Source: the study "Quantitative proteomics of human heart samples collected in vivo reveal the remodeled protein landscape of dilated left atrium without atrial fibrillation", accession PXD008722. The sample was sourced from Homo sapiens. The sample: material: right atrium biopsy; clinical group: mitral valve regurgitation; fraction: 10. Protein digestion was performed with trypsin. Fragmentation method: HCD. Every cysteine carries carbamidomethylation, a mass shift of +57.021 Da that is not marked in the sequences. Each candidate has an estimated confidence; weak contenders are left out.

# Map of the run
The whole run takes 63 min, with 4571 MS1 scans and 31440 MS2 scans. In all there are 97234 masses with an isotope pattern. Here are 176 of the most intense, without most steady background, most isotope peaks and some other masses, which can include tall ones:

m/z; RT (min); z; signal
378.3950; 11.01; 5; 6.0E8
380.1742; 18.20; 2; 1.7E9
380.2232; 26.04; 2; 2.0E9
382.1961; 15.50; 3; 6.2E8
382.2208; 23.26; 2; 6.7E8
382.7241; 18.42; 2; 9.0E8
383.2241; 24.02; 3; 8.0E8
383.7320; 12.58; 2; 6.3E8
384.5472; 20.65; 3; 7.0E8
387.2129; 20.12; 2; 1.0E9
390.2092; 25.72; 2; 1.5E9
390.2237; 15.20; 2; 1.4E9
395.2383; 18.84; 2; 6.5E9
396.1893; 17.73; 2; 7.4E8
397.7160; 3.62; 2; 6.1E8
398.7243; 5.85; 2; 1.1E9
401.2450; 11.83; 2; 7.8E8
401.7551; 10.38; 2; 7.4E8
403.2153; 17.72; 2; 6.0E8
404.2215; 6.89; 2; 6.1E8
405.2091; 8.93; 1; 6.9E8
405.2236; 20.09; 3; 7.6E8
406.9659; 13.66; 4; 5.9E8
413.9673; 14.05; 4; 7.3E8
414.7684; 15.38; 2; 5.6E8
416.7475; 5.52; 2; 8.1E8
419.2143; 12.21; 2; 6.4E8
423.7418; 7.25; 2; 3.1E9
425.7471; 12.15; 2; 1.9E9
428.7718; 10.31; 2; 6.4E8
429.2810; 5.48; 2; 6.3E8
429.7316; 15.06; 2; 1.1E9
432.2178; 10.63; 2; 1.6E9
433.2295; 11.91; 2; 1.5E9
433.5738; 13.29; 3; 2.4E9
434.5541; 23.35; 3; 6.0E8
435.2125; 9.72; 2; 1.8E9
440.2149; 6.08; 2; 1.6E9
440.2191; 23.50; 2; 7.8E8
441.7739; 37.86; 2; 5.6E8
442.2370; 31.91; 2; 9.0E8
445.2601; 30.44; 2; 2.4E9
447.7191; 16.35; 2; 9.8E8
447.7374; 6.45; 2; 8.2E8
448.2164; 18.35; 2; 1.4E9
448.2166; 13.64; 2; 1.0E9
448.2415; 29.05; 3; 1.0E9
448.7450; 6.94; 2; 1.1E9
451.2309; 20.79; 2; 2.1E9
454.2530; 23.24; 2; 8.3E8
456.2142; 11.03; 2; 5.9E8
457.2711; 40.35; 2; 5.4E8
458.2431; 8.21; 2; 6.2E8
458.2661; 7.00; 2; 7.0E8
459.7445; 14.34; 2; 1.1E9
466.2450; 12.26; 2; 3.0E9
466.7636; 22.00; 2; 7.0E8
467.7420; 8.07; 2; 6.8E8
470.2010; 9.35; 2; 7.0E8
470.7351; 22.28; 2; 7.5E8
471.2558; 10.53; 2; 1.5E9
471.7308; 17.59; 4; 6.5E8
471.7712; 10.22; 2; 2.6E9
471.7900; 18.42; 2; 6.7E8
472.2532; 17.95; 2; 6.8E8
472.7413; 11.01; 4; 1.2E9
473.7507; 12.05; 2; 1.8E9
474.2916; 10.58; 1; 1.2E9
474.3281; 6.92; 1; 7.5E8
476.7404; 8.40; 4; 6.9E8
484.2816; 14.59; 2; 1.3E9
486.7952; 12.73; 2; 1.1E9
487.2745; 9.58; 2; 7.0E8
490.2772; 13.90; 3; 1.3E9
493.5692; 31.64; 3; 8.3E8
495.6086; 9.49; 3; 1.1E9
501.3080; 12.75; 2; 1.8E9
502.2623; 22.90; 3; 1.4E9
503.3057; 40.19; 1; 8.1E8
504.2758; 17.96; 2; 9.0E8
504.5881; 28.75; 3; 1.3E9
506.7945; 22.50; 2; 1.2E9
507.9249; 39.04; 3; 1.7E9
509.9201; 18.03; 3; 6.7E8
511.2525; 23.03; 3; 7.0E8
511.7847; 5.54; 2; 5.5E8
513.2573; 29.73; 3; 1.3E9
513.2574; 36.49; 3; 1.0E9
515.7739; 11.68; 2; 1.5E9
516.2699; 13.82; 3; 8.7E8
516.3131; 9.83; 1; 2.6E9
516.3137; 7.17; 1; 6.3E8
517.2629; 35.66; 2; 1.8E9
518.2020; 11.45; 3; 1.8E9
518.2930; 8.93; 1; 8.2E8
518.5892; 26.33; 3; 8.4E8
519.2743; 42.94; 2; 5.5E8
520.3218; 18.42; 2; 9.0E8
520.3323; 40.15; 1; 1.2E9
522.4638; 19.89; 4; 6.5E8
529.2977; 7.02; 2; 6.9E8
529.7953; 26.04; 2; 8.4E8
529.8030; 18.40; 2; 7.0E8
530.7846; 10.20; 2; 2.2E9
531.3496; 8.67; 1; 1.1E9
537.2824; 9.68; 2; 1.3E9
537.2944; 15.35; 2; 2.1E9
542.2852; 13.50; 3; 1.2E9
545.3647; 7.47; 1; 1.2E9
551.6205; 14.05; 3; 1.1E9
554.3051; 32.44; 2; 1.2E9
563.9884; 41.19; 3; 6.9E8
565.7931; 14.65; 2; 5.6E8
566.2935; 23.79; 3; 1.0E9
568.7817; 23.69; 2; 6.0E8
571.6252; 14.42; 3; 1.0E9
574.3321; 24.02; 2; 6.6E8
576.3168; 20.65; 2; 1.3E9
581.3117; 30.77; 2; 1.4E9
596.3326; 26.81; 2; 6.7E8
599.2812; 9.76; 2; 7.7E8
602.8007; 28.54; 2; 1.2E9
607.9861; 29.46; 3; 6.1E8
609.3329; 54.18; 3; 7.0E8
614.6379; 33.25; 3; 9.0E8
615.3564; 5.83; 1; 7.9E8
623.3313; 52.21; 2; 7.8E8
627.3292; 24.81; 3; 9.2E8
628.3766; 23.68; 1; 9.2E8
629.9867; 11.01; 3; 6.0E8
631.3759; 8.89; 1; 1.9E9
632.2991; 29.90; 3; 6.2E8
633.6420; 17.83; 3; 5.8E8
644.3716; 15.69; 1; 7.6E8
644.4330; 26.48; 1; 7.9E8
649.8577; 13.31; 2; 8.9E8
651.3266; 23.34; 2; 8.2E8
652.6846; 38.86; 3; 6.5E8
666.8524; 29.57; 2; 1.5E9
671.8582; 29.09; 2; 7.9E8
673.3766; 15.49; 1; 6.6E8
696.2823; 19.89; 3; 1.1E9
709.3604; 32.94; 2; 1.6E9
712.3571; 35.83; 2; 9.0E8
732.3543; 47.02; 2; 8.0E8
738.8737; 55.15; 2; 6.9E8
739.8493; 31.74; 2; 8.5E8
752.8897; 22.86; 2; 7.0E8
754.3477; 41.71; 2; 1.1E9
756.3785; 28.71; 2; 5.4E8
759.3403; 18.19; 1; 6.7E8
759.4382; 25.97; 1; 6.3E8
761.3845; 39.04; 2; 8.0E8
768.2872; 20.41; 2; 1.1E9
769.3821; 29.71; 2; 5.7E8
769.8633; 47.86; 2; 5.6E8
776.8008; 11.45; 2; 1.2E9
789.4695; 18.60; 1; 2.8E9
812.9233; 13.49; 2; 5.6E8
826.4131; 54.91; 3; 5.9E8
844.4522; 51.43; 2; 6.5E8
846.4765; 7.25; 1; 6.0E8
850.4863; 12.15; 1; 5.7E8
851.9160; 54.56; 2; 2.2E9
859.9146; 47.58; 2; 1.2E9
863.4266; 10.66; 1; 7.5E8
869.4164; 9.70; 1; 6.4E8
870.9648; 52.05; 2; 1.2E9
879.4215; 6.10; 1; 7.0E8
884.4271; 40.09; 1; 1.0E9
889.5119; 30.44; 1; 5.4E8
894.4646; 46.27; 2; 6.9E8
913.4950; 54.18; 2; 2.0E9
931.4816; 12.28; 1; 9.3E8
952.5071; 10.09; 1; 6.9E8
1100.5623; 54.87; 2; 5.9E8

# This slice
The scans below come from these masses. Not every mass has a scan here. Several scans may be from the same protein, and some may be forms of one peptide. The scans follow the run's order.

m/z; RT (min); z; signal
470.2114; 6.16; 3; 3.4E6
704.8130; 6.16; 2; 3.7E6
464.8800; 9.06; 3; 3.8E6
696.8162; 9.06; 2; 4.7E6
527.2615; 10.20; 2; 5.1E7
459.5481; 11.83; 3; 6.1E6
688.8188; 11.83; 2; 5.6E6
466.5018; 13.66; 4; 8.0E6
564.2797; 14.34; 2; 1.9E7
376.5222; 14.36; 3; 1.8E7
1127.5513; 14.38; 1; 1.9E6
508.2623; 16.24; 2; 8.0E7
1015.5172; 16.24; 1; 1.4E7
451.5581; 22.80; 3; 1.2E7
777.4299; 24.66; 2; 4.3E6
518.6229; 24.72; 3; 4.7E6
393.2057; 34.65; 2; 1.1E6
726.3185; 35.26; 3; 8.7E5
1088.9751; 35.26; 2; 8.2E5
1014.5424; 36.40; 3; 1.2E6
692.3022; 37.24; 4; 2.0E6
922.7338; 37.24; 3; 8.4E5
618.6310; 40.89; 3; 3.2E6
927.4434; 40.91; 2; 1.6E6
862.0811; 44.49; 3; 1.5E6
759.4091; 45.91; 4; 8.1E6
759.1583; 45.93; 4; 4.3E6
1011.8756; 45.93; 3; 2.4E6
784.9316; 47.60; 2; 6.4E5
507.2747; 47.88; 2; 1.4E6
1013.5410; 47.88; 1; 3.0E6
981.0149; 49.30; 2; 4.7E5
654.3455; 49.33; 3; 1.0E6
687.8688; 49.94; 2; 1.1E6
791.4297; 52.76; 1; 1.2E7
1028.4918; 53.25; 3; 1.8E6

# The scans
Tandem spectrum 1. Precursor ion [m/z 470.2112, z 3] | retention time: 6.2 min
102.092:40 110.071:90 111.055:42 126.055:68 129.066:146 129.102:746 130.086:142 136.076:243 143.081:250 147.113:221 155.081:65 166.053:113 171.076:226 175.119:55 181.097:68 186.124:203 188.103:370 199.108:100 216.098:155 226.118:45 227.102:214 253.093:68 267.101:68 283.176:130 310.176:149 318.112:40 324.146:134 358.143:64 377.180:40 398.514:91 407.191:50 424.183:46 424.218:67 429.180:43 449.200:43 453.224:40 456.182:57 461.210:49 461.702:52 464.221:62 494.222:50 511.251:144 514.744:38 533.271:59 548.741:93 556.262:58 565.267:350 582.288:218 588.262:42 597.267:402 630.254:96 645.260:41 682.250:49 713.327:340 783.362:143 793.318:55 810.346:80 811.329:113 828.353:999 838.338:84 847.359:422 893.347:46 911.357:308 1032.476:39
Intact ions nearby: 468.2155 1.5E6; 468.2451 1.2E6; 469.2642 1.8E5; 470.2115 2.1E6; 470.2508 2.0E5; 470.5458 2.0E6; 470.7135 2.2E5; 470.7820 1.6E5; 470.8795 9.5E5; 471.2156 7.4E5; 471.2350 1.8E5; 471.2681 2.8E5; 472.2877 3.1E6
Candidate: NTPGKPM[Oxidation]REDTM[Oxidation] (high)
Labelled peaks:
m/z 847.359: y7-CH4SO
m/z 597.267: y10^2+
m/z 188.103: a2
m/z 565.267: y10-CH4SO^2+
m/z 911.357: y7
m/z 216.098: b2
m/z 166.053: y1
m/z 548.741: y9^2+
m/z 398.514: y10^3+
m/z 267.101: y2
m/z 456.182: y7^2+
m/z 424.183: y7-CH4SO^2+
m/z 893.347: y7-H2O
m/z 588.262: y10-H2O^2+
m/z 1032.476: y9-CH4SO

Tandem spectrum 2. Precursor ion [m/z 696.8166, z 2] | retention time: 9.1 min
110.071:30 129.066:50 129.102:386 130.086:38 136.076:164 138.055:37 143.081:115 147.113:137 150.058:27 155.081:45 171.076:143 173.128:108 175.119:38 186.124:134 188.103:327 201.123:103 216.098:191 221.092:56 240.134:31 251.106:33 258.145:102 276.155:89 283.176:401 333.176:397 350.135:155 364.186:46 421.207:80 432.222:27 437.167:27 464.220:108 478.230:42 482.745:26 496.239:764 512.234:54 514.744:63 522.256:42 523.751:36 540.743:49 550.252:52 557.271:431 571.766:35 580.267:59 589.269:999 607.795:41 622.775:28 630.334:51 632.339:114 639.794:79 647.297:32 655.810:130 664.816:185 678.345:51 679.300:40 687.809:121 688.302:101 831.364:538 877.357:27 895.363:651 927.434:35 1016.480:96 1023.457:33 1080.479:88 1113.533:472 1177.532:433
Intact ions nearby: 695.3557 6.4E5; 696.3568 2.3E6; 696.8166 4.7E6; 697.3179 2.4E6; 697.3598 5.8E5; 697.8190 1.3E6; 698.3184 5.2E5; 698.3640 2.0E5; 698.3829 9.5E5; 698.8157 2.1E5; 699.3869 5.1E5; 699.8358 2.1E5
Against scan 1, the neutral mass is about 15.99 Da lighter. Recurring here: scan 1's b2. Moved by the same mass, divided by the ion's charge: scan 1's y1 to 150.058, y2 to 251.106, y7 to 895.363, y9^2+ to 540.743, y10^2+ to 589.269.
Candidate: NTPGKPM[Oxidation]REDTM (very high)
Labelled peaks:
m/z 589.269: y10^2+
m/z 895.363: y7
m/z 831.364: y7-CH4SO
m/z 1113.533: y10-CH4SO
m/z 1177.532: y10
m/z 557.271: y10-CH4SO^2+
m/z 283.176: internal-PGK
m/z 188.103: a2
m/z 216.098: b2
m/z 664.816: prec-CH4SO^2+
m/z 687.809: prec-H2O^2+
m/z 688.302: prec-NH3^2+
m/z 1016.480: y9-CH4SO
m/z 1080.479: y9
m/z 639.794: y11^2+
m/z 580.267: y10-H2O^2+
m/z 512.234: y8^2+
m/z 540.743: y9^2+
m/z 607.795: y11-CH4SO^2+
m/z 571.766: b10^2+
m/z 251.106: y2
m/z 1023.457: y8
m/z 877.357: y7-H2O
m/z 150.058: y1

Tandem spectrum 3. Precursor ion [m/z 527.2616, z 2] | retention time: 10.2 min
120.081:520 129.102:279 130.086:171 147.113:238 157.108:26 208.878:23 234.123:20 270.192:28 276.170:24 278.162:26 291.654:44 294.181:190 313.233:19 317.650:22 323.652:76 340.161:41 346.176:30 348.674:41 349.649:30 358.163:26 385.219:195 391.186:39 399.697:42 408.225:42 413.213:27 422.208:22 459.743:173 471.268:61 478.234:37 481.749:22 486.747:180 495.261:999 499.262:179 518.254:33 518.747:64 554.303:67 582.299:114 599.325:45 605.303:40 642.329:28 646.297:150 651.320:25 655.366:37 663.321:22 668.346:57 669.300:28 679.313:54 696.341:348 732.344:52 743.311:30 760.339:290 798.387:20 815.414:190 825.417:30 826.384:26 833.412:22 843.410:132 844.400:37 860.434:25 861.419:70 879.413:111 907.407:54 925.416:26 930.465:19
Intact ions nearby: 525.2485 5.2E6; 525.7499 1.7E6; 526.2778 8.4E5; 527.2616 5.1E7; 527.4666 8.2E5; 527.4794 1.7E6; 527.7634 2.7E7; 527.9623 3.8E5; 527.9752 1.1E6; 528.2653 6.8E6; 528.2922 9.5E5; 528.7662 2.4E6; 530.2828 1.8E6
Candidate: RLDNM[Oxidation]NFK (very high)
Labelled peaks:
m/z 495.261: prec-CH4SO^2+
m/z 120.081: immonium F
m/z 696.341: b6-CH4SO
m/z 760.339: b6
m/z 129.102: y1-H2O
m/z 147.113: y1
m/z 385.219: b3
m/z 294.181: y2
m/z 499.262: b4
m/z 130.086: y1-NH3
m/z 646.297: b5
m/z 843.410: b7-CH4SO
m/z 582.299: b5-CH4SO
m/z 879.413: a7
m/z 323.652: b5^2+
m/z 518.747: prec-NH3^2+
m/z 471.268: a4
m/z 907.407: b7
m/z 732.344: a6
m/z 408.225: y3
m/z 605.303: y5-CH4SO
m/z 518.254: prec-H2O^2+
m/z 743.311: b6-NH3
m/z 669.300: y5
m/z 270.192: b2
m/z 276.170: y2-H2O
m/z 833.412: y7-CH4SO

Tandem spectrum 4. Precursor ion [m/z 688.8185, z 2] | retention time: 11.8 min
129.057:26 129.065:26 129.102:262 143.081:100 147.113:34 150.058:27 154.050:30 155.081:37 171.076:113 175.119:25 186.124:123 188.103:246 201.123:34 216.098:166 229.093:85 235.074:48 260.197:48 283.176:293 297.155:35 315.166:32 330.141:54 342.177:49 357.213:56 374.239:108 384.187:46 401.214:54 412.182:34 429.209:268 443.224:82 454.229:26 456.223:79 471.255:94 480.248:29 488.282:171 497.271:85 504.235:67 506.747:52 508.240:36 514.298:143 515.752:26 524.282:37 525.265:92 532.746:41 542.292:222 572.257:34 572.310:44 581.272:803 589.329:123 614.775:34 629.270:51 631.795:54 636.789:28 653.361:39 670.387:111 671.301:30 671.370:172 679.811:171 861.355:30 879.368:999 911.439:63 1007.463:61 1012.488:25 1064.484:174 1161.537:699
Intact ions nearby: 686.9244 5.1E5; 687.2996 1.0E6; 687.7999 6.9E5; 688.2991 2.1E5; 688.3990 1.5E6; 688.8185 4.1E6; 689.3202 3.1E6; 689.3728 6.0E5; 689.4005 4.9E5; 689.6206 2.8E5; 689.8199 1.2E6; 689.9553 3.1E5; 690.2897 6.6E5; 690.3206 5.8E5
Against scan 2, this peptide measures about 16.00 Da lighter. The peaks in common include scan 2's b2 and y1. Moved by the same mass, divided by the ion's charge: scan 2's y7 to 879.368, y8 to 1007.463, y8^2+ to 504.235, y9 to 1064.484, y9^2+ to 532.746.
Candidate: NTPGKPMREDTM (very high)
Labelled peaks:
m/z 879.368: y7
m/z 581.272: y10^2+
m/z 1161.537: y10
m/z 283.176: internal-PGK
m/z 188.103: a2
m/z 1064.484: y9
m/z 679.811: prec-H2O^2+
m/z 216.098: b2
m/z 186.124: internal-GK
m/z 504.235: y8^2+
m/z 1007.463: y8
m/z 631.795: y11^2+
m/z 629.270: internal-PMRED
m/z 532.746: y9^2+
m/z 155.081: internal-PG
m/z 861.355: y7-H2O
m/z 150.058: y1

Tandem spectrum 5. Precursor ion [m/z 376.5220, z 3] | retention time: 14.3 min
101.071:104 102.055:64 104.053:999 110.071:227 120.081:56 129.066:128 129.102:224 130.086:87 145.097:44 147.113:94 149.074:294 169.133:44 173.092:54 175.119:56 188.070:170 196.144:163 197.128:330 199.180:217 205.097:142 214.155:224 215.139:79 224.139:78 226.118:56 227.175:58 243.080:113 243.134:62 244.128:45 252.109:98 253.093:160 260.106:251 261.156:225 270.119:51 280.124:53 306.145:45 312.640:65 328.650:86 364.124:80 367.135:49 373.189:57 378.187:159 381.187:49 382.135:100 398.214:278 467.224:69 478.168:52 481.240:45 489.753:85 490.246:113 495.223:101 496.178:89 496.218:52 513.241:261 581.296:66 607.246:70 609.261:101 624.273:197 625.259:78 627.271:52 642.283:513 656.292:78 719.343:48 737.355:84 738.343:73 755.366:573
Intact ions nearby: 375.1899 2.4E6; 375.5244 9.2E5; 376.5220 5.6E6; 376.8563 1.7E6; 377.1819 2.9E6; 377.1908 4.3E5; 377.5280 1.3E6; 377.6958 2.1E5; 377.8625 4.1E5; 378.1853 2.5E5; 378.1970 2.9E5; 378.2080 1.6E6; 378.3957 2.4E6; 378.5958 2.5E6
Candidate: MQILEDHNK (very high)
Labelled peaks:
m/z 104.053: immonium M
m/z 755.366: y6
m/z 642.283: y5
m/z 398.214: y3
m/z 513.241: y4
m/z 260.106: b2
m/z 110.071: immonium H
m/z 261.156: y2
m/z 129.102: y1-H2O
m/z 199.180: internal-IL-CO
m/z 624.273: y5-H2O
m/z 253.093: internal-DH
m/z 378.187: y6^2+
m/z 490.246: y8-NH3^2+
m/z 243.080: b2-NH3
m/z 101.071: immonium Q
m/z 382.135: internal-EDH
m/z 252.109: internal-HN
m/z 147.113: y1
m/z 496.178: internal-EDHN
m/z 130.086: y1-NH3
m/z 489.753: y8-H2O^2+
m/z 737.355: y6-H2O
m/z 364.124: internal-EDH-H2O
m/z 215.139: internal-LE-CO
m/z 625.259: y5-NH3
m/z 738.343: y6-NH3
m/z 312.640: y5-H2O^2+
m/z 102.055: immonium E
m/z 243.134: internal-LE
m/z 227.175: internal-IL
m/z 373.189: b3
m/z 496.218: y4-NH3
m/z 367.135: internal-DHN
m/z 381.187: y3-NH3
m/z 244.128: y2-NH3

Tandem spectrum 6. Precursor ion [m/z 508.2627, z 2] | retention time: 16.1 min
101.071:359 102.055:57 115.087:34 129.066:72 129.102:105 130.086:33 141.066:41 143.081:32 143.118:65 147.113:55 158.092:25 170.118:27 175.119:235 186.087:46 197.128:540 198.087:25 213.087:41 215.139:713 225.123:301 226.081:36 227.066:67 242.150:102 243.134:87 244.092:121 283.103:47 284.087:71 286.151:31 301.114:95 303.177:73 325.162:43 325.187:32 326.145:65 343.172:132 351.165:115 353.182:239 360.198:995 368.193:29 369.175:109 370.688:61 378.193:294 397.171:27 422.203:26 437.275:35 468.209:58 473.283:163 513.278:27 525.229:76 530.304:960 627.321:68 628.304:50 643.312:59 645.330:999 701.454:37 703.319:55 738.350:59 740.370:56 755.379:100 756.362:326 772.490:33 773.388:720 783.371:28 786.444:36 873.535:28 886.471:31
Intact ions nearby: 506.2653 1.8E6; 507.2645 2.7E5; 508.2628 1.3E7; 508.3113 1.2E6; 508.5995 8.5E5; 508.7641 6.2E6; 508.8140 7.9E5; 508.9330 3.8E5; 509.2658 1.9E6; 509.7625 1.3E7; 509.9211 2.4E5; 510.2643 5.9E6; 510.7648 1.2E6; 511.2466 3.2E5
Candidate: ELQDGIGQR (very high)
Labelled peaks:
m/z 645.330: y6
m/z 360.198: y3
m/z 530.304: y5
m/z 773.388: y7
m/z 215.139: a2
m/z 101.071: immonium Q
m/z 756.362: y7-NH3
m/z 225.123: b2-H2O
m/z 378.193: y7-H2O^2+
m/z 353.182: b3-H2O
m/z 175.119: y1
m/z 473.283: y4
m/z 343.172: y3-NH3
m/z 244.092: internal-QD
m/z 242.150: internal-LQ
m/z 755.379: y7-H2O
m/z 301.114: internal-QDG
m/z 243.134: b2
m/z 525.229: b5-H2O
m/z 303.177: y2
m/z 627.321: y6-H2O
m/z 468.209: b4-H2O
m/z 102.055: a1
m/z 628.304: y6-NH3
m/z 186.087: internal-GQ
m/z 286.151: y2-NH3
m/z 886.471: y8
m/z 513.278: y5-NH3
m/z 158.092: y1-NH3

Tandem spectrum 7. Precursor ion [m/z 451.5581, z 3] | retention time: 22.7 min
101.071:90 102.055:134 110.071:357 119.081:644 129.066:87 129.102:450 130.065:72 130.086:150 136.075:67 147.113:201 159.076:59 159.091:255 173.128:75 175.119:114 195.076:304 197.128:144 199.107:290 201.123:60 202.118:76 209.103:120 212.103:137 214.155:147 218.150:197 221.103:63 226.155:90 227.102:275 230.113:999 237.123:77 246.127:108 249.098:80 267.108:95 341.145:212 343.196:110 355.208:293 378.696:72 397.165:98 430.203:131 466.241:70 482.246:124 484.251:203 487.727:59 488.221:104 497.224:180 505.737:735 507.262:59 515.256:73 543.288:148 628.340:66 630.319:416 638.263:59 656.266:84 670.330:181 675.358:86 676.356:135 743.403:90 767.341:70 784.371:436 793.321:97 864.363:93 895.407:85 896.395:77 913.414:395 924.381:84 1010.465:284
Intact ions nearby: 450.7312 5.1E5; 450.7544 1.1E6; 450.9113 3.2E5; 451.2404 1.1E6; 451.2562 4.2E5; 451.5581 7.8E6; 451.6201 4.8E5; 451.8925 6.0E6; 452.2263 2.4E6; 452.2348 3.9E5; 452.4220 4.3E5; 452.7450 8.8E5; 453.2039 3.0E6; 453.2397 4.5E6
Candidate: TQIPENWEHAK (very high)
Labelled peaks:
m/z 230.113: b2
m/z 505.737: y8^2+
m/z 129.102: y1-H2O
m/z 784.371: y6
m/z 913.414: y7
m/z 110.071: immonium H
m/z 355.208: y3
m/z 199.107: internal-PE-CO
m/z 1010.465: y8
m/z 227.102: internal-PE
m/z 159.091: immonium W
m/z 341.145: internal-PEN
m/z 484.251: y4
m/z 147.113: y1
m/z 218.150: y2
m/z 670.330: y5
m/z 497.224: y8-NH3^2+
m/z 130.086: y1-NH3
m/z 212.103: b2-H2O
m/z 102.055: immonium E
m/z 209.103: internal-HA
m/z 343.196: b3
m/z 793.321: internal-PENWEH
m/z 267.108: internal-EH
m/z 101.071: immonium Q
m/z 895.407: y7-H2O
m/z 656.266: internal-PENWE
m/z 249.098: internal-EH-H2O
m/z 896.395: y7-NH3
m/z 202.118: a2
m/z 466.241: y4-H2O
m/z 767.341: y6-NH3
m/z 201.123: y2-NH3

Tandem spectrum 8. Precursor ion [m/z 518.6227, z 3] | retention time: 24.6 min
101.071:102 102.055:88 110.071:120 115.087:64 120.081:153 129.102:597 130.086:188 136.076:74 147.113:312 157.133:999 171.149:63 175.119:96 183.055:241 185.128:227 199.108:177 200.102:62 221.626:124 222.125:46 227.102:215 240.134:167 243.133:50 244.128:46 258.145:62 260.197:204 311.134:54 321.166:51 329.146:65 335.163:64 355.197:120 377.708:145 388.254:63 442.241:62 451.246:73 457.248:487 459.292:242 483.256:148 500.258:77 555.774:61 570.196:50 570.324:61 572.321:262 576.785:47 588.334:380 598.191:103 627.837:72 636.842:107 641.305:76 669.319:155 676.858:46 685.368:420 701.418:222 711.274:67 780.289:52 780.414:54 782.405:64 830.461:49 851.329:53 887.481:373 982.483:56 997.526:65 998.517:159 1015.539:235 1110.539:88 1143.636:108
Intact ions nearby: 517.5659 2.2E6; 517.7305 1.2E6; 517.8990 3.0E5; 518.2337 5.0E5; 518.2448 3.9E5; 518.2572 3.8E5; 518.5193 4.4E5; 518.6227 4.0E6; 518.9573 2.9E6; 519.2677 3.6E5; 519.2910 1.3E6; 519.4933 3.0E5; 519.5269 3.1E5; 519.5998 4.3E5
Candidate: ALPEKQGEIEAQIK (very high)
Labelled peaks:
m/z 157.133: a2
m/z 129.102: y1-H2O
m/z 457.248: y12^3+
m/z 685.368: y12^2+
m/z 588.334: y5
m/z 887.481: y8
m/z 147.113: y1
m/z 572.321: y10^2+
m/z 459.292: y4
m/z 1015.539: y9
m/z 185.128: b2
m/z 701.418: y6
m/z 227.102: internal-PE
m/z 260.197: y2
m/z 130.086: y1-NH3
m/z 199.108: internal-PE-CO
m/z 240.134: internal-EK-H2O
m/z 998.517: y9-NH3
m/z 669.319: internal-PEKQGE
m/z 483.256: internal-PEKQ
m/z 355.197: internal-PEK
m/z 1143.636: y10
m/z 636.842: y11^2+
m/z 101.071: immonium Q
m/z 102.055: immonium E
m/z 627.837: y11-H2O^2+
m/z 997.526: y9-H2O
m/z 329.146: internal-EAQ
m/z 388.254: y3
m/z 258.145: internal-EK
m/z 200.102: internal-AQ
m/z 570.324: y5-H2O
m/z 311.134: internal-EAQ-H2O
m/z 243.133: internal-EI
m/z 830.461: y7
m/z 676.858: y12-NH3^2+

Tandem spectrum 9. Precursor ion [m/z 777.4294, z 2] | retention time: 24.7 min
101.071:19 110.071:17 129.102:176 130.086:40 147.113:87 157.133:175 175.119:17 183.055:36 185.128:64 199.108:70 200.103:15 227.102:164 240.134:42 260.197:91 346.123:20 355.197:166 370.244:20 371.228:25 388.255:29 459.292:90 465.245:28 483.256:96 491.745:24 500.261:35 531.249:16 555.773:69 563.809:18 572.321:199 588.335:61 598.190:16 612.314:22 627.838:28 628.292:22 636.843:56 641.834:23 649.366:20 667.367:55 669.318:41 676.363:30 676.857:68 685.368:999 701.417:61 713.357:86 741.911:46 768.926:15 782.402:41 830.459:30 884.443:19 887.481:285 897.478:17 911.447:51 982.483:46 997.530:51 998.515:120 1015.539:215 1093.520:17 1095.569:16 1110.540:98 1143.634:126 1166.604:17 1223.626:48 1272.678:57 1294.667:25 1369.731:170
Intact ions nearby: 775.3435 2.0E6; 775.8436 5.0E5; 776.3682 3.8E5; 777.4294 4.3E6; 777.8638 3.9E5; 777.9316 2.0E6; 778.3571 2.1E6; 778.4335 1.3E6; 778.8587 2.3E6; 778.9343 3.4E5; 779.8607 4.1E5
Same neutral mass as scan 8, at another charge and at about the same time. Shared peaks include scan 8's y6, y7, y8, y9, y10, y10^2+, y11^2+ and y12^2+.
Candidate: ALPEKQGEIEAQIK (very high)
Labelled peaks:
m/z 685.368: y12^2+
m/z 887.481: y8
m/z 1015.539: y9
m/z 572.321: y10^2+
m/z 129.102: y1-H2O
m/z 157.133: a2
m/z 1369.731: y12
m/z 355.197: internal-PEK
m/z 227.102: internal-PE
m/z 1143.634: y10
m/z 998.515: y9-NH3
m/z 483.256: internal-PEKQ
m/z 260.197: y2
m/z 459.292: y4
m/z 147.113: y1
m/z 199.108: internal-PE-CO
m/z 676.857: y12-NH3^2+
m/z 185.128: b2
m/z 588.335: y5
m/z 701.417: y6
m/z 1272.678: y11
m/z 636.843: y11^2+
m/z 997.530: y9-H2O
m/z 741.911: y13^2+
m/z 669.318: internal-PEKQGE
m/z 130.086: y1-NH3
m/z 830.459: y7
m/z 676.363: y12-H2O^2+
m/z 388.255: y3
m/z 627.838: y11-H2O^2+
m/z 1294.667: b12
m/z 371.228: y3-NH3
m/z 649.366: b6-H2O
m/z 370.244: y3-H2O
m/z 101.071: immonium Q
m/z 563.809: y10-NH3^2+
m/z 1166.604: b11
m/z 1095.569: b10
m/z 200.103: internal-AQ

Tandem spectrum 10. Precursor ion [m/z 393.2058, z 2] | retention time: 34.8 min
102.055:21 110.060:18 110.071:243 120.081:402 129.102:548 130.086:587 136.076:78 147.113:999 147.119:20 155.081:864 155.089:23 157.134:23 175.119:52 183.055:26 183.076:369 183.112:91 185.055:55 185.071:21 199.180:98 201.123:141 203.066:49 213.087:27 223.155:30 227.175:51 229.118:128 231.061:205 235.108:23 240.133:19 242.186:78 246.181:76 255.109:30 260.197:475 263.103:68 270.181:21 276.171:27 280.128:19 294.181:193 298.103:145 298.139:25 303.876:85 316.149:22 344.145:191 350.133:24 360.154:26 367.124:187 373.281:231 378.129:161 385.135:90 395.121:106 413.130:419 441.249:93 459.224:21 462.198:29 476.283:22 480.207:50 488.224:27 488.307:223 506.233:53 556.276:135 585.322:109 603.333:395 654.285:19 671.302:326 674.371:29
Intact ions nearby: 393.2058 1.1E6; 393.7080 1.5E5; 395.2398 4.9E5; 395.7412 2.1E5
Candidate: [Gln->pyro-Glu]-QADDLLK (very high)
Labelled peaks:
m/z 147.113: y1
m/z 155.081: a2
m/z 130.086: y1-NH3
m/z 129.102: y1-H2O
m/z 260.197: y2
m/z 413.130: b4
m/z 603.333: y5
m/z 183.076: b2
m/z 373.281: y3
m/z 488.307: y4
m/z 231.061: internal-DD
m/z 344.145: internal-DDL
m/z 298.103: b3
m/z 201.123: internal-DL-CO
m/z 229.118: internal-DL
m/z 585.322: y5-H2O
m/z 395.121: b4-H2O
m/z 199.180: internal-LL-CO
m/z 385.135: a4
m/z 242.186: y2-H2O
m/z 227.175: internal-LL
m/z 203.066: internal-DD-CO
m/z 674.371: y6

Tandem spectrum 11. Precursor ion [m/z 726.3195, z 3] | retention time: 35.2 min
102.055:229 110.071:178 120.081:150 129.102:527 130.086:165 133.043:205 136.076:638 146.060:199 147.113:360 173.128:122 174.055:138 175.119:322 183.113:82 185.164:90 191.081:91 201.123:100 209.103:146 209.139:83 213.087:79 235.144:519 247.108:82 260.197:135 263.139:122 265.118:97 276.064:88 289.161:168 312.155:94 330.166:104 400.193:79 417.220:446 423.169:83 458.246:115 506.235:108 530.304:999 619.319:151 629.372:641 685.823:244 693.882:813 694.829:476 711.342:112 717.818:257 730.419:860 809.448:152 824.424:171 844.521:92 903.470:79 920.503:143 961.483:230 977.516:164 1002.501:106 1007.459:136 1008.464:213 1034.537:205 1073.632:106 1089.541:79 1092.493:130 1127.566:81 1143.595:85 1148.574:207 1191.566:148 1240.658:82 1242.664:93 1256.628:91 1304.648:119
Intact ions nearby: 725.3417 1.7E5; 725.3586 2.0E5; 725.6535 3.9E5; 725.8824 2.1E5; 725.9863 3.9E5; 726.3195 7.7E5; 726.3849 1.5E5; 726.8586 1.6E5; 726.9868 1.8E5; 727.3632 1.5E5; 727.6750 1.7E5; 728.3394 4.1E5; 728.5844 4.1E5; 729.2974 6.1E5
Candidate: VYCDM[Oxidation]NTENGGW[Trp->Kynurenin]TVIQNR (high)
Labelled peaks:
m/z 530.304: y4
m/z 730.419: y6
m/z 629.372: y5
m/z 136.076: immonium Y
m/z 235.144: a2
m/z 417.220: y3
m/z 175.119: y1
m/z 102.055: immonium E
m/z 1148.574: y10
m/z 133.043: immonium C(cam)
m/z 1034.537: y9
m/z 289.161: y2
m/z 977.516: y8
m/z 263.139: b2
m/z 173.128: internal-TV-CO
m/z 201.123: internal-TV
m/z 276.064: internal-CD
m/z 423.169: b3
m/z 183.113: internal-TV-H2O
m/z 400.193: y3-NH3
m/z 903.470: y7-NH3

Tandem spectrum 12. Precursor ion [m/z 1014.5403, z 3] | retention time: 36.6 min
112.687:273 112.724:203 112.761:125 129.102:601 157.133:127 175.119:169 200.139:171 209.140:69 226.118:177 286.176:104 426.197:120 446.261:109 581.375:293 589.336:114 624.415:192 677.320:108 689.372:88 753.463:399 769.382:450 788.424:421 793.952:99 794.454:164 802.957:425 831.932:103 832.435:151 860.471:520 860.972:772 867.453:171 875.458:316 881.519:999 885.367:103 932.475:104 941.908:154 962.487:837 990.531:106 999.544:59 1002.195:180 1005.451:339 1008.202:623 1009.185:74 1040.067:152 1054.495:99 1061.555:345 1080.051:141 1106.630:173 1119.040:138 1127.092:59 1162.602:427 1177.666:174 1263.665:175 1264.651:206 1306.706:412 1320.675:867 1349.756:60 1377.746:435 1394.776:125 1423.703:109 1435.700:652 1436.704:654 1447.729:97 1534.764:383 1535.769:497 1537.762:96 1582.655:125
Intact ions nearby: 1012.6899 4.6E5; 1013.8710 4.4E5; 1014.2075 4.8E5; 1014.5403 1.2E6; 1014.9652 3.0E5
Candidate: LRQLLEQPQAEAKVN[Deamidated]GTTVSSPSTSLQR via the M+2 peak (high)
Labelled peaks:
m/z 881.519: b7
m/z 1320.675: y13
m/z 962.487: y9
m/z 860.972: b15^2+ 13C
m/z 1436.704: y14 13C
m/z 1435.700: y14
m/z 1008.202: prec-NH3^3+
m/z 860.471: b15^2+
m/z 1535.769: y15 13C
m/z 1377.746: b12
m/z 1162.602: y11
m/z 802.957: b14^2+
m/z 788.424: y7
m/z 1306.706: b11
m/z 753.463: b6
m/z 1534.764: y15
m/z 1061.555: y10
m/z 875.458: y8
m/z 624.415: b5
m/z 226.118: internal-QP
m/z 1177.666: b10
m/z 1106.630: b9
m/z 867.453: y17^2+
m/z 200.139: internal-AK
m/z 175.119: y1
m/z 794.454: b14-H2O^2+ 13C
m/z 832.435: y16^2+ 13C
m/z 1080.051: y21^2+
m/z 426.197: internal-PQAE
m/z 589.336: b10^2+
m/z 831.932: y16^2+
m/z 793.952: b14-H2O^2+
m/z 689.372: b12^2+
m/z 1349.756: a12

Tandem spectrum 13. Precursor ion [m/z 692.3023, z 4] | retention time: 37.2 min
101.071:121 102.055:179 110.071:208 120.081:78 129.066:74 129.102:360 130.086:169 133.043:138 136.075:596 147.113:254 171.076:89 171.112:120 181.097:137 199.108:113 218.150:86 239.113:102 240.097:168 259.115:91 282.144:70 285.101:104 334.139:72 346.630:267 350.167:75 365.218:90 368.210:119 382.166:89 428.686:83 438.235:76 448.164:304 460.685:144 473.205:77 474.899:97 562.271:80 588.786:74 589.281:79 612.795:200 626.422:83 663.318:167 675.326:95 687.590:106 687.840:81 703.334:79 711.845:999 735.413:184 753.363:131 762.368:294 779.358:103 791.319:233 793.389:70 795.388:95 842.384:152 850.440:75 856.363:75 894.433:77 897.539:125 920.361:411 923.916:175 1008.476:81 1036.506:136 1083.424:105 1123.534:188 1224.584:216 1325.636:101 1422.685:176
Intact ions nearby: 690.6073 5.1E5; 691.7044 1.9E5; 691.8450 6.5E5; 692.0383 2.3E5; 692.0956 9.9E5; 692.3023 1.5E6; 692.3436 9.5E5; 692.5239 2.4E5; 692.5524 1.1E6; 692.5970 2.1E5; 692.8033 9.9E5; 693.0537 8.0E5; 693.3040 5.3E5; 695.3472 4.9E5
Candidate: M[Oxidation]HYPM[Oxidation]VEYCTPTTSGEDVRDFAK (very high)
Labelled peaks:
m/z 711.845: y13^2+
m/z 136.075: immonium Y
m/z 920.361: b7
m/z 129.102: y1-H2O
m/z 448.164: b3
m/z 762.368: y14^2+
m/z 346.630: b5^2+
m/z 147.113: y1
m/z 791.319: b6
m/z 1224.584: y11
m/z 110.071: immonium H
m/z 612.795: y11^2+
m/z 1123.534: y10
m/z 735.413: y6
m/z 102.055: immonium E
m/z 1422.685: y13
m/z 923.916: y16^2+
m/z 130.086: y1-NH3
m/z 663.318: y12^2+
m/z 842.384: y15^2+
m/z 460.685: b7^2+
m/z 133.043: immonium C(cam)
m/z 181.097: internal-TP-H2O
m/z 1036.506: y9
m/z 753.363: y14-H2O^2+
m/z 171.112: internal-TP-CO
m/z 368.210: y6^2+
m/z 199.108: internal-TP
m/z 1083.424: b8
m/z 285.101: b2
m/z 1325.636: y12
m/z 474.899: y13^3+
m/z 365.218: y3
m/z 218.150: y2
m/z 562.271: y10^2+
m/z 703.334: y13-NH3^2+
m/z 120.081: immonium F
m/z 473.205: internal-PM[Oxidation]VE
m/z 856.363: b7-CH4SO
m/z 850.440: y7
m/z 334.139: internal-DFA

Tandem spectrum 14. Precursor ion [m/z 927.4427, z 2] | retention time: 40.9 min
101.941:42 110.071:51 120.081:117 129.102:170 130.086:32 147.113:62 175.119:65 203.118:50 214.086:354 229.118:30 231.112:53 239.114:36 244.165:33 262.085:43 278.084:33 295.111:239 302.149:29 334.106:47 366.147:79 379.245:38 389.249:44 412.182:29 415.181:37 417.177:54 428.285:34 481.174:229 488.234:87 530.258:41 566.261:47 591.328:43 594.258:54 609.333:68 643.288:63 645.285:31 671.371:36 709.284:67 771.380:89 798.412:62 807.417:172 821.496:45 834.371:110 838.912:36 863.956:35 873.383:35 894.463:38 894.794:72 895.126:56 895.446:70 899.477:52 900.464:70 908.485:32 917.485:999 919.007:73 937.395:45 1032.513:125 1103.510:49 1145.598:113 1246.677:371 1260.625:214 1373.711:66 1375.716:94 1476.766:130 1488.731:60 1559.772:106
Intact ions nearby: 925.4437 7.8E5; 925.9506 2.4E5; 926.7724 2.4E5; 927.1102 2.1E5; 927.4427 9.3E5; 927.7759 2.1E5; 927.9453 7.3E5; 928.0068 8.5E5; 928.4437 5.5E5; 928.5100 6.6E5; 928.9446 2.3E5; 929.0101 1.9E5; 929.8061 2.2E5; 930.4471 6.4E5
Candidate: FM[Oxidation]ADIDLDPGCTLNKK (very high)
Labelled peaks:
m/z 917.485: y8
m/z 295.111: b2
m/z 481.174: b4
m/z 1260.625: y11
m/z 129.102: y1-H2O
m/z 1032.513: y9
m/z 120.081: immonium F
m/z 1145.598: y10
m/z 1559.772: y14
m/z 771.380: y14-H2O^2+
m/z 366.147: b3
m/z 900.464: y8-NH3
m/z 895.446: prec-CH4SO^2+
m/z 709.284: b6
m/z 1373.711: y12
m/z 643.288: internal-PGCTLN
m/z 147.113: y1
m/z 1488.731: y13
m/z 594.258: b5
m/z 417.177: b4-CH4SO
m/z 231.112: b2-CH4SO
m/z 899.477: y8-H2O
m/z 566.261: a5
m/z 334.106: internal-M[Oxidation]AD
m/z 937.395: b8
m/z 389.249: y3
m/z 262.085: internal-CT
m/z 530.258: b5-CH4SO
m/z 415.181: internal-ADID
m/z 130.086: y1-NH3
m/z 645.285: b6-CH4SO
m/z 229.118: internal-DI
m/z 302.149: b3-CH4SO
Probable second peptide in the scan: KIHTEPQLSAALEYVR/2 at m/z 928.01, with y1 175.119, b3 379.245, b5 609.333, y8 908.485, y11 1246.677, y12 1375.716, y13 1476.766

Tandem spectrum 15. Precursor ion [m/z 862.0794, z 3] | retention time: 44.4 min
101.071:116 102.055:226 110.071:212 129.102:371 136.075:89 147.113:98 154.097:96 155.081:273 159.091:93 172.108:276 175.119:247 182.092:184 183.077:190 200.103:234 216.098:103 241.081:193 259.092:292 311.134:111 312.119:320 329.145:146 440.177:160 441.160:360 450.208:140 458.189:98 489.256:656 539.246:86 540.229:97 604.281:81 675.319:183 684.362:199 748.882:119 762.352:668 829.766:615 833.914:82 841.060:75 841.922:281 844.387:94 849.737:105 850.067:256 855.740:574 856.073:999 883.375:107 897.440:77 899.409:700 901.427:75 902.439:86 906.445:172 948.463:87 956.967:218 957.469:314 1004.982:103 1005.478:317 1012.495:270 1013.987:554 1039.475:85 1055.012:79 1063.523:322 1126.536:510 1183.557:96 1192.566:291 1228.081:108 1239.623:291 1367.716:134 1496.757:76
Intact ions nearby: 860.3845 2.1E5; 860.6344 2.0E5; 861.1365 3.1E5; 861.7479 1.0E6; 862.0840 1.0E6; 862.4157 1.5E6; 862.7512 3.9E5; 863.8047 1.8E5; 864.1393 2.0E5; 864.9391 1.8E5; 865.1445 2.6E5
Candidate: QAEEVNTEWEKLNLHSADWQR via the M+1 peak (very high)
Labelled peaks:
m/z 856.073: prec-NH3^3+
m/z 899.409: y7
m/z 762.352: y6
m/z 489.256: y3
m/z 855.740: prec-H2O^3+
m/z 1013.987: y16^2+
m/z 1126.536: y9
m/z 441.160: b4-NH3
m/z 1063.523: y17^2+
m/z 312.119: b3-NH3
m/z 1005.478: y16-NH3^2+
m/z 957.469: y15^2+ 13C
m/z 259.092: internal-EE
m/z 1239.623: y10
m/z 1192.566: y19^2+
m/z 841.922: y13^2+
m/z 172.108: a2
m/z 1012.495: y8
m/z 175.119: y1
m/z 200.103: b2
m/z 102.055: immonium E
m/z 956.967: y15^2+
m/z 110.071: immonium H
m/z 684.362: y11^2+
m/z 241.081: internal-EE-H2O
m/z 183.077: b2-NH3
m/z 182.092: b2-H2O
m/z 675.319: y5
m/z 906.445: y14^2+
m/z 440.177: b4-H2O
m/z 329.145: b3
m/z 450.208: y7^2+
m/z 1367.716: y11
m/z 748.882: y12^2+
m/z 101.071: a1
m/z 311.134: b3-H2O
m/z 1228.081: y20^2+
m/z 883.375: b8-H2O
m/z 1004.982: y16-H2O^2+
m/z 216.098: internal-NT
m/z 458.189: b4
m/z 540.229: b5-NH3
m/z 1183.557: y19-H2O^2+
m/z 159.091: immonium W
m/z 948.463: y15-NH3^2+
m/z 539.246: b5-H2O
m/z 902.439: b15-H2O^2+
m/z 1039.475: b18-NH3^2+
m/z 833.914: b14-H2O^2+
m/z 604.281: y4
m/z 1055.012: y17-NH3^2+
m/z 897.440: y14-H2O^2+
m/z 1496.757: y12

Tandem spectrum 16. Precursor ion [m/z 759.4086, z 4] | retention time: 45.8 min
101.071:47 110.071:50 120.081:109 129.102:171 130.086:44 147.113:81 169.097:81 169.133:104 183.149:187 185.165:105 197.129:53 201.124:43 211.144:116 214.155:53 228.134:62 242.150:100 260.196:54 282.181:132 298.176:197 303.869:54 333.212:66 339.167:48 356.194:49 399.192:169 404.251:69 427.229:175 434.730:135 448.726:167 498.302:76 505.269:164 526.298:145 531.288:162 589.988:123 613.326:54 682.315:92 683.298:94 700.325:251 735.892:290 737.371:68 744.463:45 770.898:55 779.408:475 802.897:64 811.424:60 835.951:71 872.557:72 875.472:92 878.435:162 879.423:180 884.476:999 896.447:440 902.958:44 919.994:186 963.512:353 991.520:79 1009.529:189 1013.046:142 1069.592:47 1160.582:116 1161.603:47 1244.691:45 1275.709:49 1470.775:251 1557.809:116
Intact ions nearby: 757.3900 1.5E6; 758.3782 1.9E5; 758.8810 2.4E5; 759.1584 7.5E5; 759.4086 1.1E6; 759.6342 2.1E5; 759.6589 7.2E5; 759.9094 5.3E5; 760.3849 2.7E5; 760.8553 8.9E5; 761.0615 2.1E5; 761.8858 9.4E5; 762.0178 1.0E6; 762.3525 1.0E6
Candidate: QLNETGGPVLVSAPISPEEQDKLENKLK via the M+1 peak (very high)
Labelled peaks:
m/z 884.476: y15^2+
m/z 779.408: y13^2+
m/z 896.447: b9
m/z 963.512: y17^2+
m/z 735.892: y12^2+
m/z 1470.775: y12
m/z 700.325: b7
m/z 298.176: internal-PIS
m/z 1009.529: b10
m/z 183.149: internal-PI-CO
m/z 919.994: y16^2+
m/z 879.423: b9-NH3
m/z 129.102: y1-H2O
m/z 878.435: b9-H2O
m/z 1013.046: y18^2+
m/z 282.181: internal-API
m/z 589.988: y15^3+
m/z 1557.809: y13
m/z 211.144: internal-PI
m/z 169.133: internal-PV-CO
m/z 242.150: b2
m/z 683.298: b7-NH3
m/z 682.315: b7-H2O
m/z 875.472: y15-H2O^2+
m/z 169.097: internal-AP
m/z 147.113: y1
m/z 991.520: b10-H2O
m/z 872.557: y7
m/z 835.951: y14^2+
m/z 228.134: internal-LN
m/z 770.898: y13-NH3^2+
m/z 260.196: y2
m/z 214.155: a2
m/z 197.129: internal-PV
m/z 356.194: b3
m/z 339.167: b3-NH3
m/z 1069.592: y19^2+
m/z 101.071: a1
m/z 744.463: y6
m/z 1244.691: y10
m/z 130.086: y1-NH3
m/z 201.124: internal-IS

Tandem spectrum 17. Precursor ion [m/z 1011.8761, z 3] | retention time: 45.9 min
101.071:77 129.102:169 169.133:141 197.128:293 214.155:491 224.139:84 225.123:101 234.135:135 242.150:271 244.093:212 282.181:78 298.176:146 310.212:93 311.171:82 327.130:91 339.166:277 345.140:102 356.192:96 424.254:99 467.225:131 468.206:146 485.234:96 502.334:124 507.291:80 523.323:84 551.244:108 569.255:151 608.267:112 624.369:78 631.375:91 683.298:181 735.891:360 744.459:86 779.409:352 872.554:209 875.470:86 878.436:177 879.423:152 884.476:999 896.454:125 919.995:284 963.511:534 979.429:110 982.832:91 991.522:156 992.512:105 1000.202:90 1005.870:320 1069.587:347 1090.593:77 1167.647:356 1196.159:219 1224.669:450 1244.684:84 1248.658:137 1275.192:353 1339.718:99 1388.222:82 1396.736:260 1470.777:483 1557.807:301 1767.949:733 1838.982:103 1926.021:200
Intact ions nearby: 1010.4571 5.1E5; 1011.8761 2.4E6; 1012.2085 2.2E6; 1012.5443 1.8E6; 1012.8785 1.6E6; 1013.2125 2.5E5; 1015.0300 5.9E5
Candidate: QLNETGGPVLVSAPISPEEQDKLENKLK (very high)
Labelled peaks:
m/z 884.476: y15^2+
m/z 1767.949: y15
m/z 963.511: y17^2+
m/z 214.155: a2
m/z 1470.777: y12
m/z 1224.669: y23^2+
m/z 735.891: y12^2+
m/z 1167.647: y21^2+
m/z 1275.192: y24^2+
m/z 779.409: y13^2+
m/z 1069.587: y19^2+
m/z 1005.870: prec-H2O^3+
m/z 1557.807: y13
m/z 197.128: internal-PV
m/z 919.995: y16^2+
m/z 339.166: b3-NH3
m/z 242.150: b2
m/z 1396.736: y26^2+
m/z 1196.159: y22^2+
m/z 244.093: internal-NE
m/z 872.554: y7
m/z 1926.021: y17
m/z 683.298: b7-NH3
m/z 878.436: b9-H2O
m/z 129.102: y1-H2O
m/z 991.522: b10-H2O
m/z 879.423: b9-NH3
m/z 569.255: b5-NH3
m/z 298.176: internal-PIS
m/z 468.206: b4-NH3
m/z 169.133: internal-PV-CO
m/z 1248.658: b13-H2O
m/z 467.225: b4-H2O
m/z 896.454: b9
m/z 502.334: y4
m/z 992.512: b10-NH3
m/z 1838.982: y16
m/z 345.140: internal-NET
m/z 225.123: b2-NH3
m/z 1339.718: y25^2+
m/z 356.192: b3
m/z 485.234: b4
m/z 310.212: internal-PVL
m/z 631.375: y5
m/z 327.130: internal-NET-H2O
m/z 744.459: y6
m/z 875.470: y15-H2O^2+
m/z 224.139: b2-H2O
m/z 1244.684: y10
m/z 311.171: internal-GGPV
m/z 1388.222: y26-NH3^2+
m/z 282.181: internal-API
m/z 101.071: a1
m/z 1090.593: b11-H2O

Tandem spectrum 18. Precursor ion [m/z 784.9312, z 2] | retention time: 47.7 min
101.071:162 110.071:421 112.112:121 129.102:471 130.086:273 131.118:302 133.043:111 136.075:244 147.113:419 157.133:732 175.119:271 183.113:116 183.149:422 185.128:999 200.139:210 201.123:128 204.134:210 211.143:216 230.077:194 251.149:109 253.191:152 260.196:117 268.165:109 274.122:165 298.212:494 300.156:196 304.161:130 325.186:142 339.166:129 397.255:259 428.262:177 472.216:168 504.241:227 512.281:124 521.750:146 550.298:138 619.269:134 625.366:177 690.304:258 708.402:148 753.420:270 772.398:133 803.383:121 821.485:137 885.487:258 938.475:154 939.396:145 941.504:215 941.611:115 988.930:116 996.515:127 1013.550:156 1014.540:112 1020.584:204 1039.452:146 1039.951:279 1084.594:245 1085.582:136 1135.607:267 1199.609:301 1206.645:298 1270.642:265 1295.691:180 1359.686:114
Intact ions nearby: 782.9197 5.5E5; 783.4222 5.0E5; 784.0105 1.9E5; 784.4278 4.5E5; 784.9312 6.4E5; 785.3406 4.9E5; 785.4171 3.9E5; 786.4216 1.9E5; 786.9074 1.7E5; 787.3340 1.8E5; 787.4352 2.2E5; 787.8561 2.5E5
Candidate: ALLADAQLM[Oxidation]LDHLK via the M+1 peak (very high)
Labelled peaks:
m/z 185.128: b2
m/z 157.133: a2
m/z 298.212: b3
m/z 129.102: y1-H2O
m/z 110.071: immonium H
m/z 147.113: y1
m/z 1199.609: y10
m/z 1206.645: y11-CH4SO
m/z 130.086: y1-NH3
m/z 1135.607: y10-CH4SO
m/z 1270.642: y11
m/z 397.255: y3
m/z 885.487: y7
m/z 1020.584: y9-CH4SO
m/z 300.156: internal-LAD
m/z 625.366: y5
m/z 101.071: immonium Q
m/z 1013.550: y8
m/z 708.402: y6-CH4SO
m/z 821.485: y7-CH4SO
m/z 772.398: y6
m/z 996.515: y8-NH3
m/z 512.281: y4
m/z 260.196: y2

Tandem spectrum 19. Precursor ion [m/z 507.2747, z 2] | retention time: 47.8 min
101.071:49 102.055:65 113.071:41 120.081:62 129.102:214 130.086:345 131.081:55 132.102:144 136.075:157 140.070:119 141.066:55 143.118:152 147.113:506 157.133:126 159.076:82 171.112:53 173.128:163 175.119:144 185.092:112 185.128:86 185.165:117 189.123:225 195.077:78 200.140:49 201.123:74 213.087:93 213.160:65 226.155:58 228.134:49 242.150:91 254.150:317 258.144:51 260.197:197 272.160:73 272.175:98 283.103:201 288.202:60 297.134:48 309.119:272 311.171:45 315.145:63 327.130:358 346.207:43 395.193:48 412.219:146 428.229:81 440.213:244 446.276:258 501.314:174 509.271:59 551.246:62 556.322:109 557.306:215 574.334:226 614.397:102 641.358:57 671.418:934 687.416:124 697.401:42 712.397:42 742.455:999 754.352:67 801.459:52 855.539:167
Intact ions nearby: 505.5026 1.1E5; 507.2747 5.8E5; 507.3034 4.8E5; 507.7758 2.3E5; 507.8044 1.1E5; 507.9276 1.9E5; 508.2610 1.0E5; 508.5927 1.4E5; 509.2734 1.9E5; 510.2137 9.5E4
Candidate: [Gln->pyro-Glu]-QTNLQWIK (very high)
Labelled peaks:
m/z 147.113: y1
m/z 327.130: b3
m/z 130.086: y1-NH3
m/z 309.119: b3-H2O
m/z 446.276: y3
m/z 440.213: b4
m/z 574.334: y4
m/z 557.306: y4-NH3
m/z 129.102: y1-H2O
m/z 260.197: y2
m/z 412.219: a4
m/z 687.416: y5
m/z 185.092: a2
m/z 556.322: y4-H2O
m/z 213.087: b2
m/z 428.229: internal-LQW
m/z 195.077: b2-H2O
m/z 754.352: b6
m/z 551.246: b5-NH3
m/z 801.459: y6
m/z 101.071: immonium Q

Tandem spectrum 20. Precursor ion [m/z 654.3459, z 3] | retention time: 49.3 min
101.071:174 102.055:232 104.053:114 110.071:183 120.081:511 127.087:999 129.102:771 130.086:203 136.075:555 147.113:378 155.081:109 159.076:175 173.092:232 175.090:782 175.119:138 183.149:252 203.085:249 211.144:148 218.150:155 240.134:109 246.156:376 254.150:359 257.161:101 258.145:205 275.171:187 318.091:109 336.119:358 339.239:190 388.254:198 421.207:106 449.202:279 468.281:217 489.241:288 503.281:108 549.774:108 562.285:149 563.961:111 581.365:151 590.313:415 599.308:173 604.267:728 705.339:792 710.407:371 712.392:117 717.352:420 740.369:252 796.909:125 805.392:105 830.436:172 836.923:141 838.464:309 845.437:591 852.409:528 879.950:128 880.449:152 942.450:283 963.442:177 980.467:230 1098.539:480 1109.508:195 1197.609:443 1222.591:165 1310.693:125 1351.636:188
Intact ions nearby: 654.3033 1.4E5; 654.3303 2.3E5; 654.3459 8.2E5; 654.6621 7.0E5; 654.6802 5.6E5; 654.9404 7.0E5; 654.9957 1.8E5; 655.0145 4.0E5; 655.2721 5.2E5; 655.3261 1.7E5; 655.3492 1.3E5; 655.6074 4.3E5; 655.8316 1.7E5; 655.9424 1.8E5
Candidate: ASIPLKELEQFN[Deamidated]SDIQK (very high)
Labelled peaks:
m/z 705.339: y6
m/z 129.102: y1-H2O
m/z 845.437: y14^2+
m/z 852.409: y7
m/z 120.081: immonium F
m/z 590.313: y5
m/z 147.113: y1
m/z 710.407: internal-PLKELE
m/z 254.150: b3-H2O
m/z 740.369: y12^2+
m/z 102.055: immonium E
m/z 980.467: y8
m/z 468.281: internal-PLKE
m/z 258.145: y2-NH3
m/z 130.086: y1-NH3
m/z 388.254: y3
m/z 1109.508: y9
m/z 339.239: internal-PLK
m/z 1351.636: y11
m/z 275.171: y2
m/z 963.442: y8-NH3
m/z 159.076: b2
m/z 101.071: immonium Q
m/z 1222.591: y10
m/z 581.365: internal-PLKEL
m/z 836.923: y14-NH3^2+
m/z 796.909: y13^2+
m/z 563.961: y14^3+
m/z 318.091: internal-N[Deamidated]SD
m/z 503.281: y4
m/z 257.161: y2-H2O

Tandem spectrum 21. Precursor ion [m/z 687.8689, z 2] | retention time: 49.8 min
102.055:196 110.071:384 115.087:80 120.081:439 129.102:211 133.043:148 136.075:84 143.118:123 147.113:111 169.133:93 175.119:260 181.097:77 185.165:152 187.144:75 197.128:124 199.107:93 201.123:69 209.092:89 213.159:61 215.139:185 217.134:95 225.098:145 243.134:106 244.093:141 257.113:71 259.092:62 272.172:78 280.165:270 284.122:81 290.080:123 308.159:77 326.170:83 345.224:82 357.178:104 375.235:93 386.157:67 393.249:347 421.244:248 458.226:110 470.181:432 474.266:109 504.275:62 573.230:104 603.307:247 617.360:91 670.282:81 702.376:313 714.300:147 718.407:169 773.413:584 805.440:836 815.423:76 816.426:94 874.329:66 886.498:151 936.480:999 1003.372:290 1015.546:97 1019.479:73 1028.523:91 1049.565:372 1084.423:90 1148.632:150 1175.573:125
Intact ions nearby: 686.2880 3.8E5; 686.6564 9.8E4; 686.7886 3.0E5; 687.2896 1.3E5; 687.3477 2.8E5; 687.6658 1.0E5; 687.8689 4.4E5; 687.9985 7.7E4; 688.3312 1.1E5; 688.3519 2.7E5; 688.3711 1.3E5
Candidate: EPVIMSTLETVR (very high)
Labelled peaks:
m/z 936.480: y8
m/z 805.440: y7
m/z 1049.565: y9
m/z 175.119: y1
m/z 421.244: b4-H2O
m/z 102.055: a1
m/z 718.407: y6
m/z 1148.632: y10
m/z 199.107: a2
m/z 375.235: y3
m/z 617.360: y5
m/z 209.092: b2-H2O
m/z 326.170: b3
m/z 308.159: b3-H2O
m/z 504.275: y4

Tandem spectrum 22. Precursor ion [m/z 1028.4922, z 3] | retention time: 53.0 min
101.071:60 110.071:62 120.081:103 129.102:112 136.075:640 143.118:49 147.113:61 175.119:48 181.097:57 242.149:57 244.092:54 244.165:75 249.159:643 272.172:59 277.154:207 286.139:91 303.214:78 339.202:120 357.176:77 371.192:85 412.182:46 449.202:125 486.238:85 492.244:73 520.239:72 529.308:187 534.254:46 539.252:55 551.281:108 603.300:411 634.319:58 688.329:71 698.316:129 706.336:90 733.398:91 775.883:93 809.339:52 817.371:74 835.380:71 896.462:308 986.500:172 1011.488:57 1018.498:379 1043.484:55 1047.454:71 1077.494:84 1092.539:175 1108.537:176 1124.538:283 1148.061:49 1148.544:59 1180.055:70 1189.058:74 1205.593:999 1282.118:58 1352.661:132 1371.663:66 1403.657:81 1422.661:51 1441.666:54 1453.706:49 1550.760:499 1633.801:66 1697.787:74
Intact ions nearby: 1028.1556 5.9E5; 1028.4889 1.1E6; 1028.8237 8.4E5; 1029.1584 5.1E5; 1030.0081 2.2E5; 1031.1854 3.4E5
Candidate: no peptide assigned

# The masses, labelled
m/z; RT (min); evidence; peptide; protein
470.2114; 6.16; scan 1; NTPGKPM[Oxidation]REDTM[Oxidation]; DMD
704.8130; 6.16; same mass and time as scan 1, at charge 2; NTPGKPM[Oxidation]REDTM[Oxidation]; DMD
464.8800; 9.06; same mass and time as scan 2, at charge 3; NTPGKPM[Oxidation]REDTM; DMD
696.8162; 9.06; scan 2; NTPGKPM[Oxidation]REDTM; DMD
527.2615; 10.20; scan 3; RLDNM[Oxidation]NFK; DMD
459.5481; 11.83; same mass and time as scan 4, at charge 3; NTPGKPMREDTM; DMD
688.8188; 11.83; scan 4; NTPGKPMREDTM; DMD
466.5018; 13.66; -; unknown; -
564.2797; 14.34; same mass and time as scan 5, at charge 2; MQILEDHNK; DMD (or a close relative)
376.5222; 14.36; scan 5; MQILEDHNK; DMD (or a close relative)
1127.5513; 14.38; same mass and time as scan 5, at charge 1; MQILEDHNK; DMD (or a close relative)
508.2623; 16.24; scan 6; ELQDGIGQR; DMD
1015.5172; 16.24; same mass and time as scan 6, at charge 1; ELQDGIGQR; DMD
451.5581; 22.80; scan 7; TQIPENWEHAK; DMD
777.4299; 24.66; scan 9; ALPEKQGEIEAQIK; DMD
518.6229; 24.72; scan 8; ALPEKQGEIEAQIK; DMD
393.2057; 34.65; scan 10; [Gln->pyro-Glu]-QADDLLK; DMD
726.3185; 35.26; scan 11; VYCDM[Oxidation]NTENGGW[Trp->Kynurenin]TVIQNR; FGB
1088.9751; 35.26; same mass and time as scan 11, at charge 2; VYCDM[Oxidation]NTENGGW[Trp->Kynurenin]TVIQNR; FGB
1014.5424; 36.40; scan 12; LRQLLEQPQAEAKVN[Deamidated]GTTVSSPSTSLQR via the M+2 peak; DMD
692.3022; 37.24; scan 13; M[Oxidation]HYPM[Oxidation]VEYCTPTTSGEDVRDFAK; DMD
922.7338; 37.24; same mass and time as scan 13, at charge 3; M[Oxidation]HYPM[Oxidation]VEYCTPTTSGEDVRDFAK; DMD
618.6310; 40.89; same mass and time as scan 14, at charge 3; FM[Oxidation]ADIDLDPGCTLNKK; TARS1
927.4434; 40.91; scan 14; FM[Oxidation]ADIDLDPGCTLNKK; TARS1
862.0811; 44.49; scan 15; QAEEVNTEWEKLNLHSADWQR via the M+1 peak; DMD
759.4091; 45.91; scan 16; QLNETGGPVLVSAPISPEEQDKLENKLK via the M+1 peak; DMD
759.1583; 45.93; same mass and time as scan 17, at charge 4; QLNETGGPVLVSAPISPEEQDKLENKLK; DMD
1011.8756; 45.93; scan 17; QLNETGGPVLVSAPISPEEQDKLENKLK; DMD
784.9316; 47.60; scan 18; ALLADAQLM[Oxidation]LDHLK via the M+1 peak; MYO18A
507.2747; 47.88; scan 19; [Gln->pyro-Glu]-QTNLQWIK; DMD
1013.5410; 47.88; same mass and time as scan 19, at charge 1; [Gln->pyro-Glu]-QTNLQWIK; DMD
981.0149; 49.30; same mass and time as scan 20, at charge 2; ASIPLKELEQFN[Deamidated]SDIQK; DMD
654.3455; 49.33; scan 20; ASIPLKELEQFN[Deamidated]SDIQK; DMD
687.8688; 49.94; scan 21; EPVIMSTLETVR; DMD
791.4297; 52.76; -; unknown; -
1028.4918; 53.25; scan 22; unknown; -

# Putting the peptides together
- Scans 1, 2, 3, 4, 5, 6, 7, 8, 9, 10, 12, 13, 15, 16, 17, 19, 20 and 21: 14 peptides of Dystrophin (DMD, P11532). These scans cover residues 1776-1792, 1885-1891, 2130-2140, 2147-2155, 2269-2304, 2308-2321, 2778-2785, 2859-2870, 2907-2927, 3352-3374, 3576-3584, 3593-3620 and 3674-3685 of its 3685 residues. 1 of the peptides could also come from a close relative.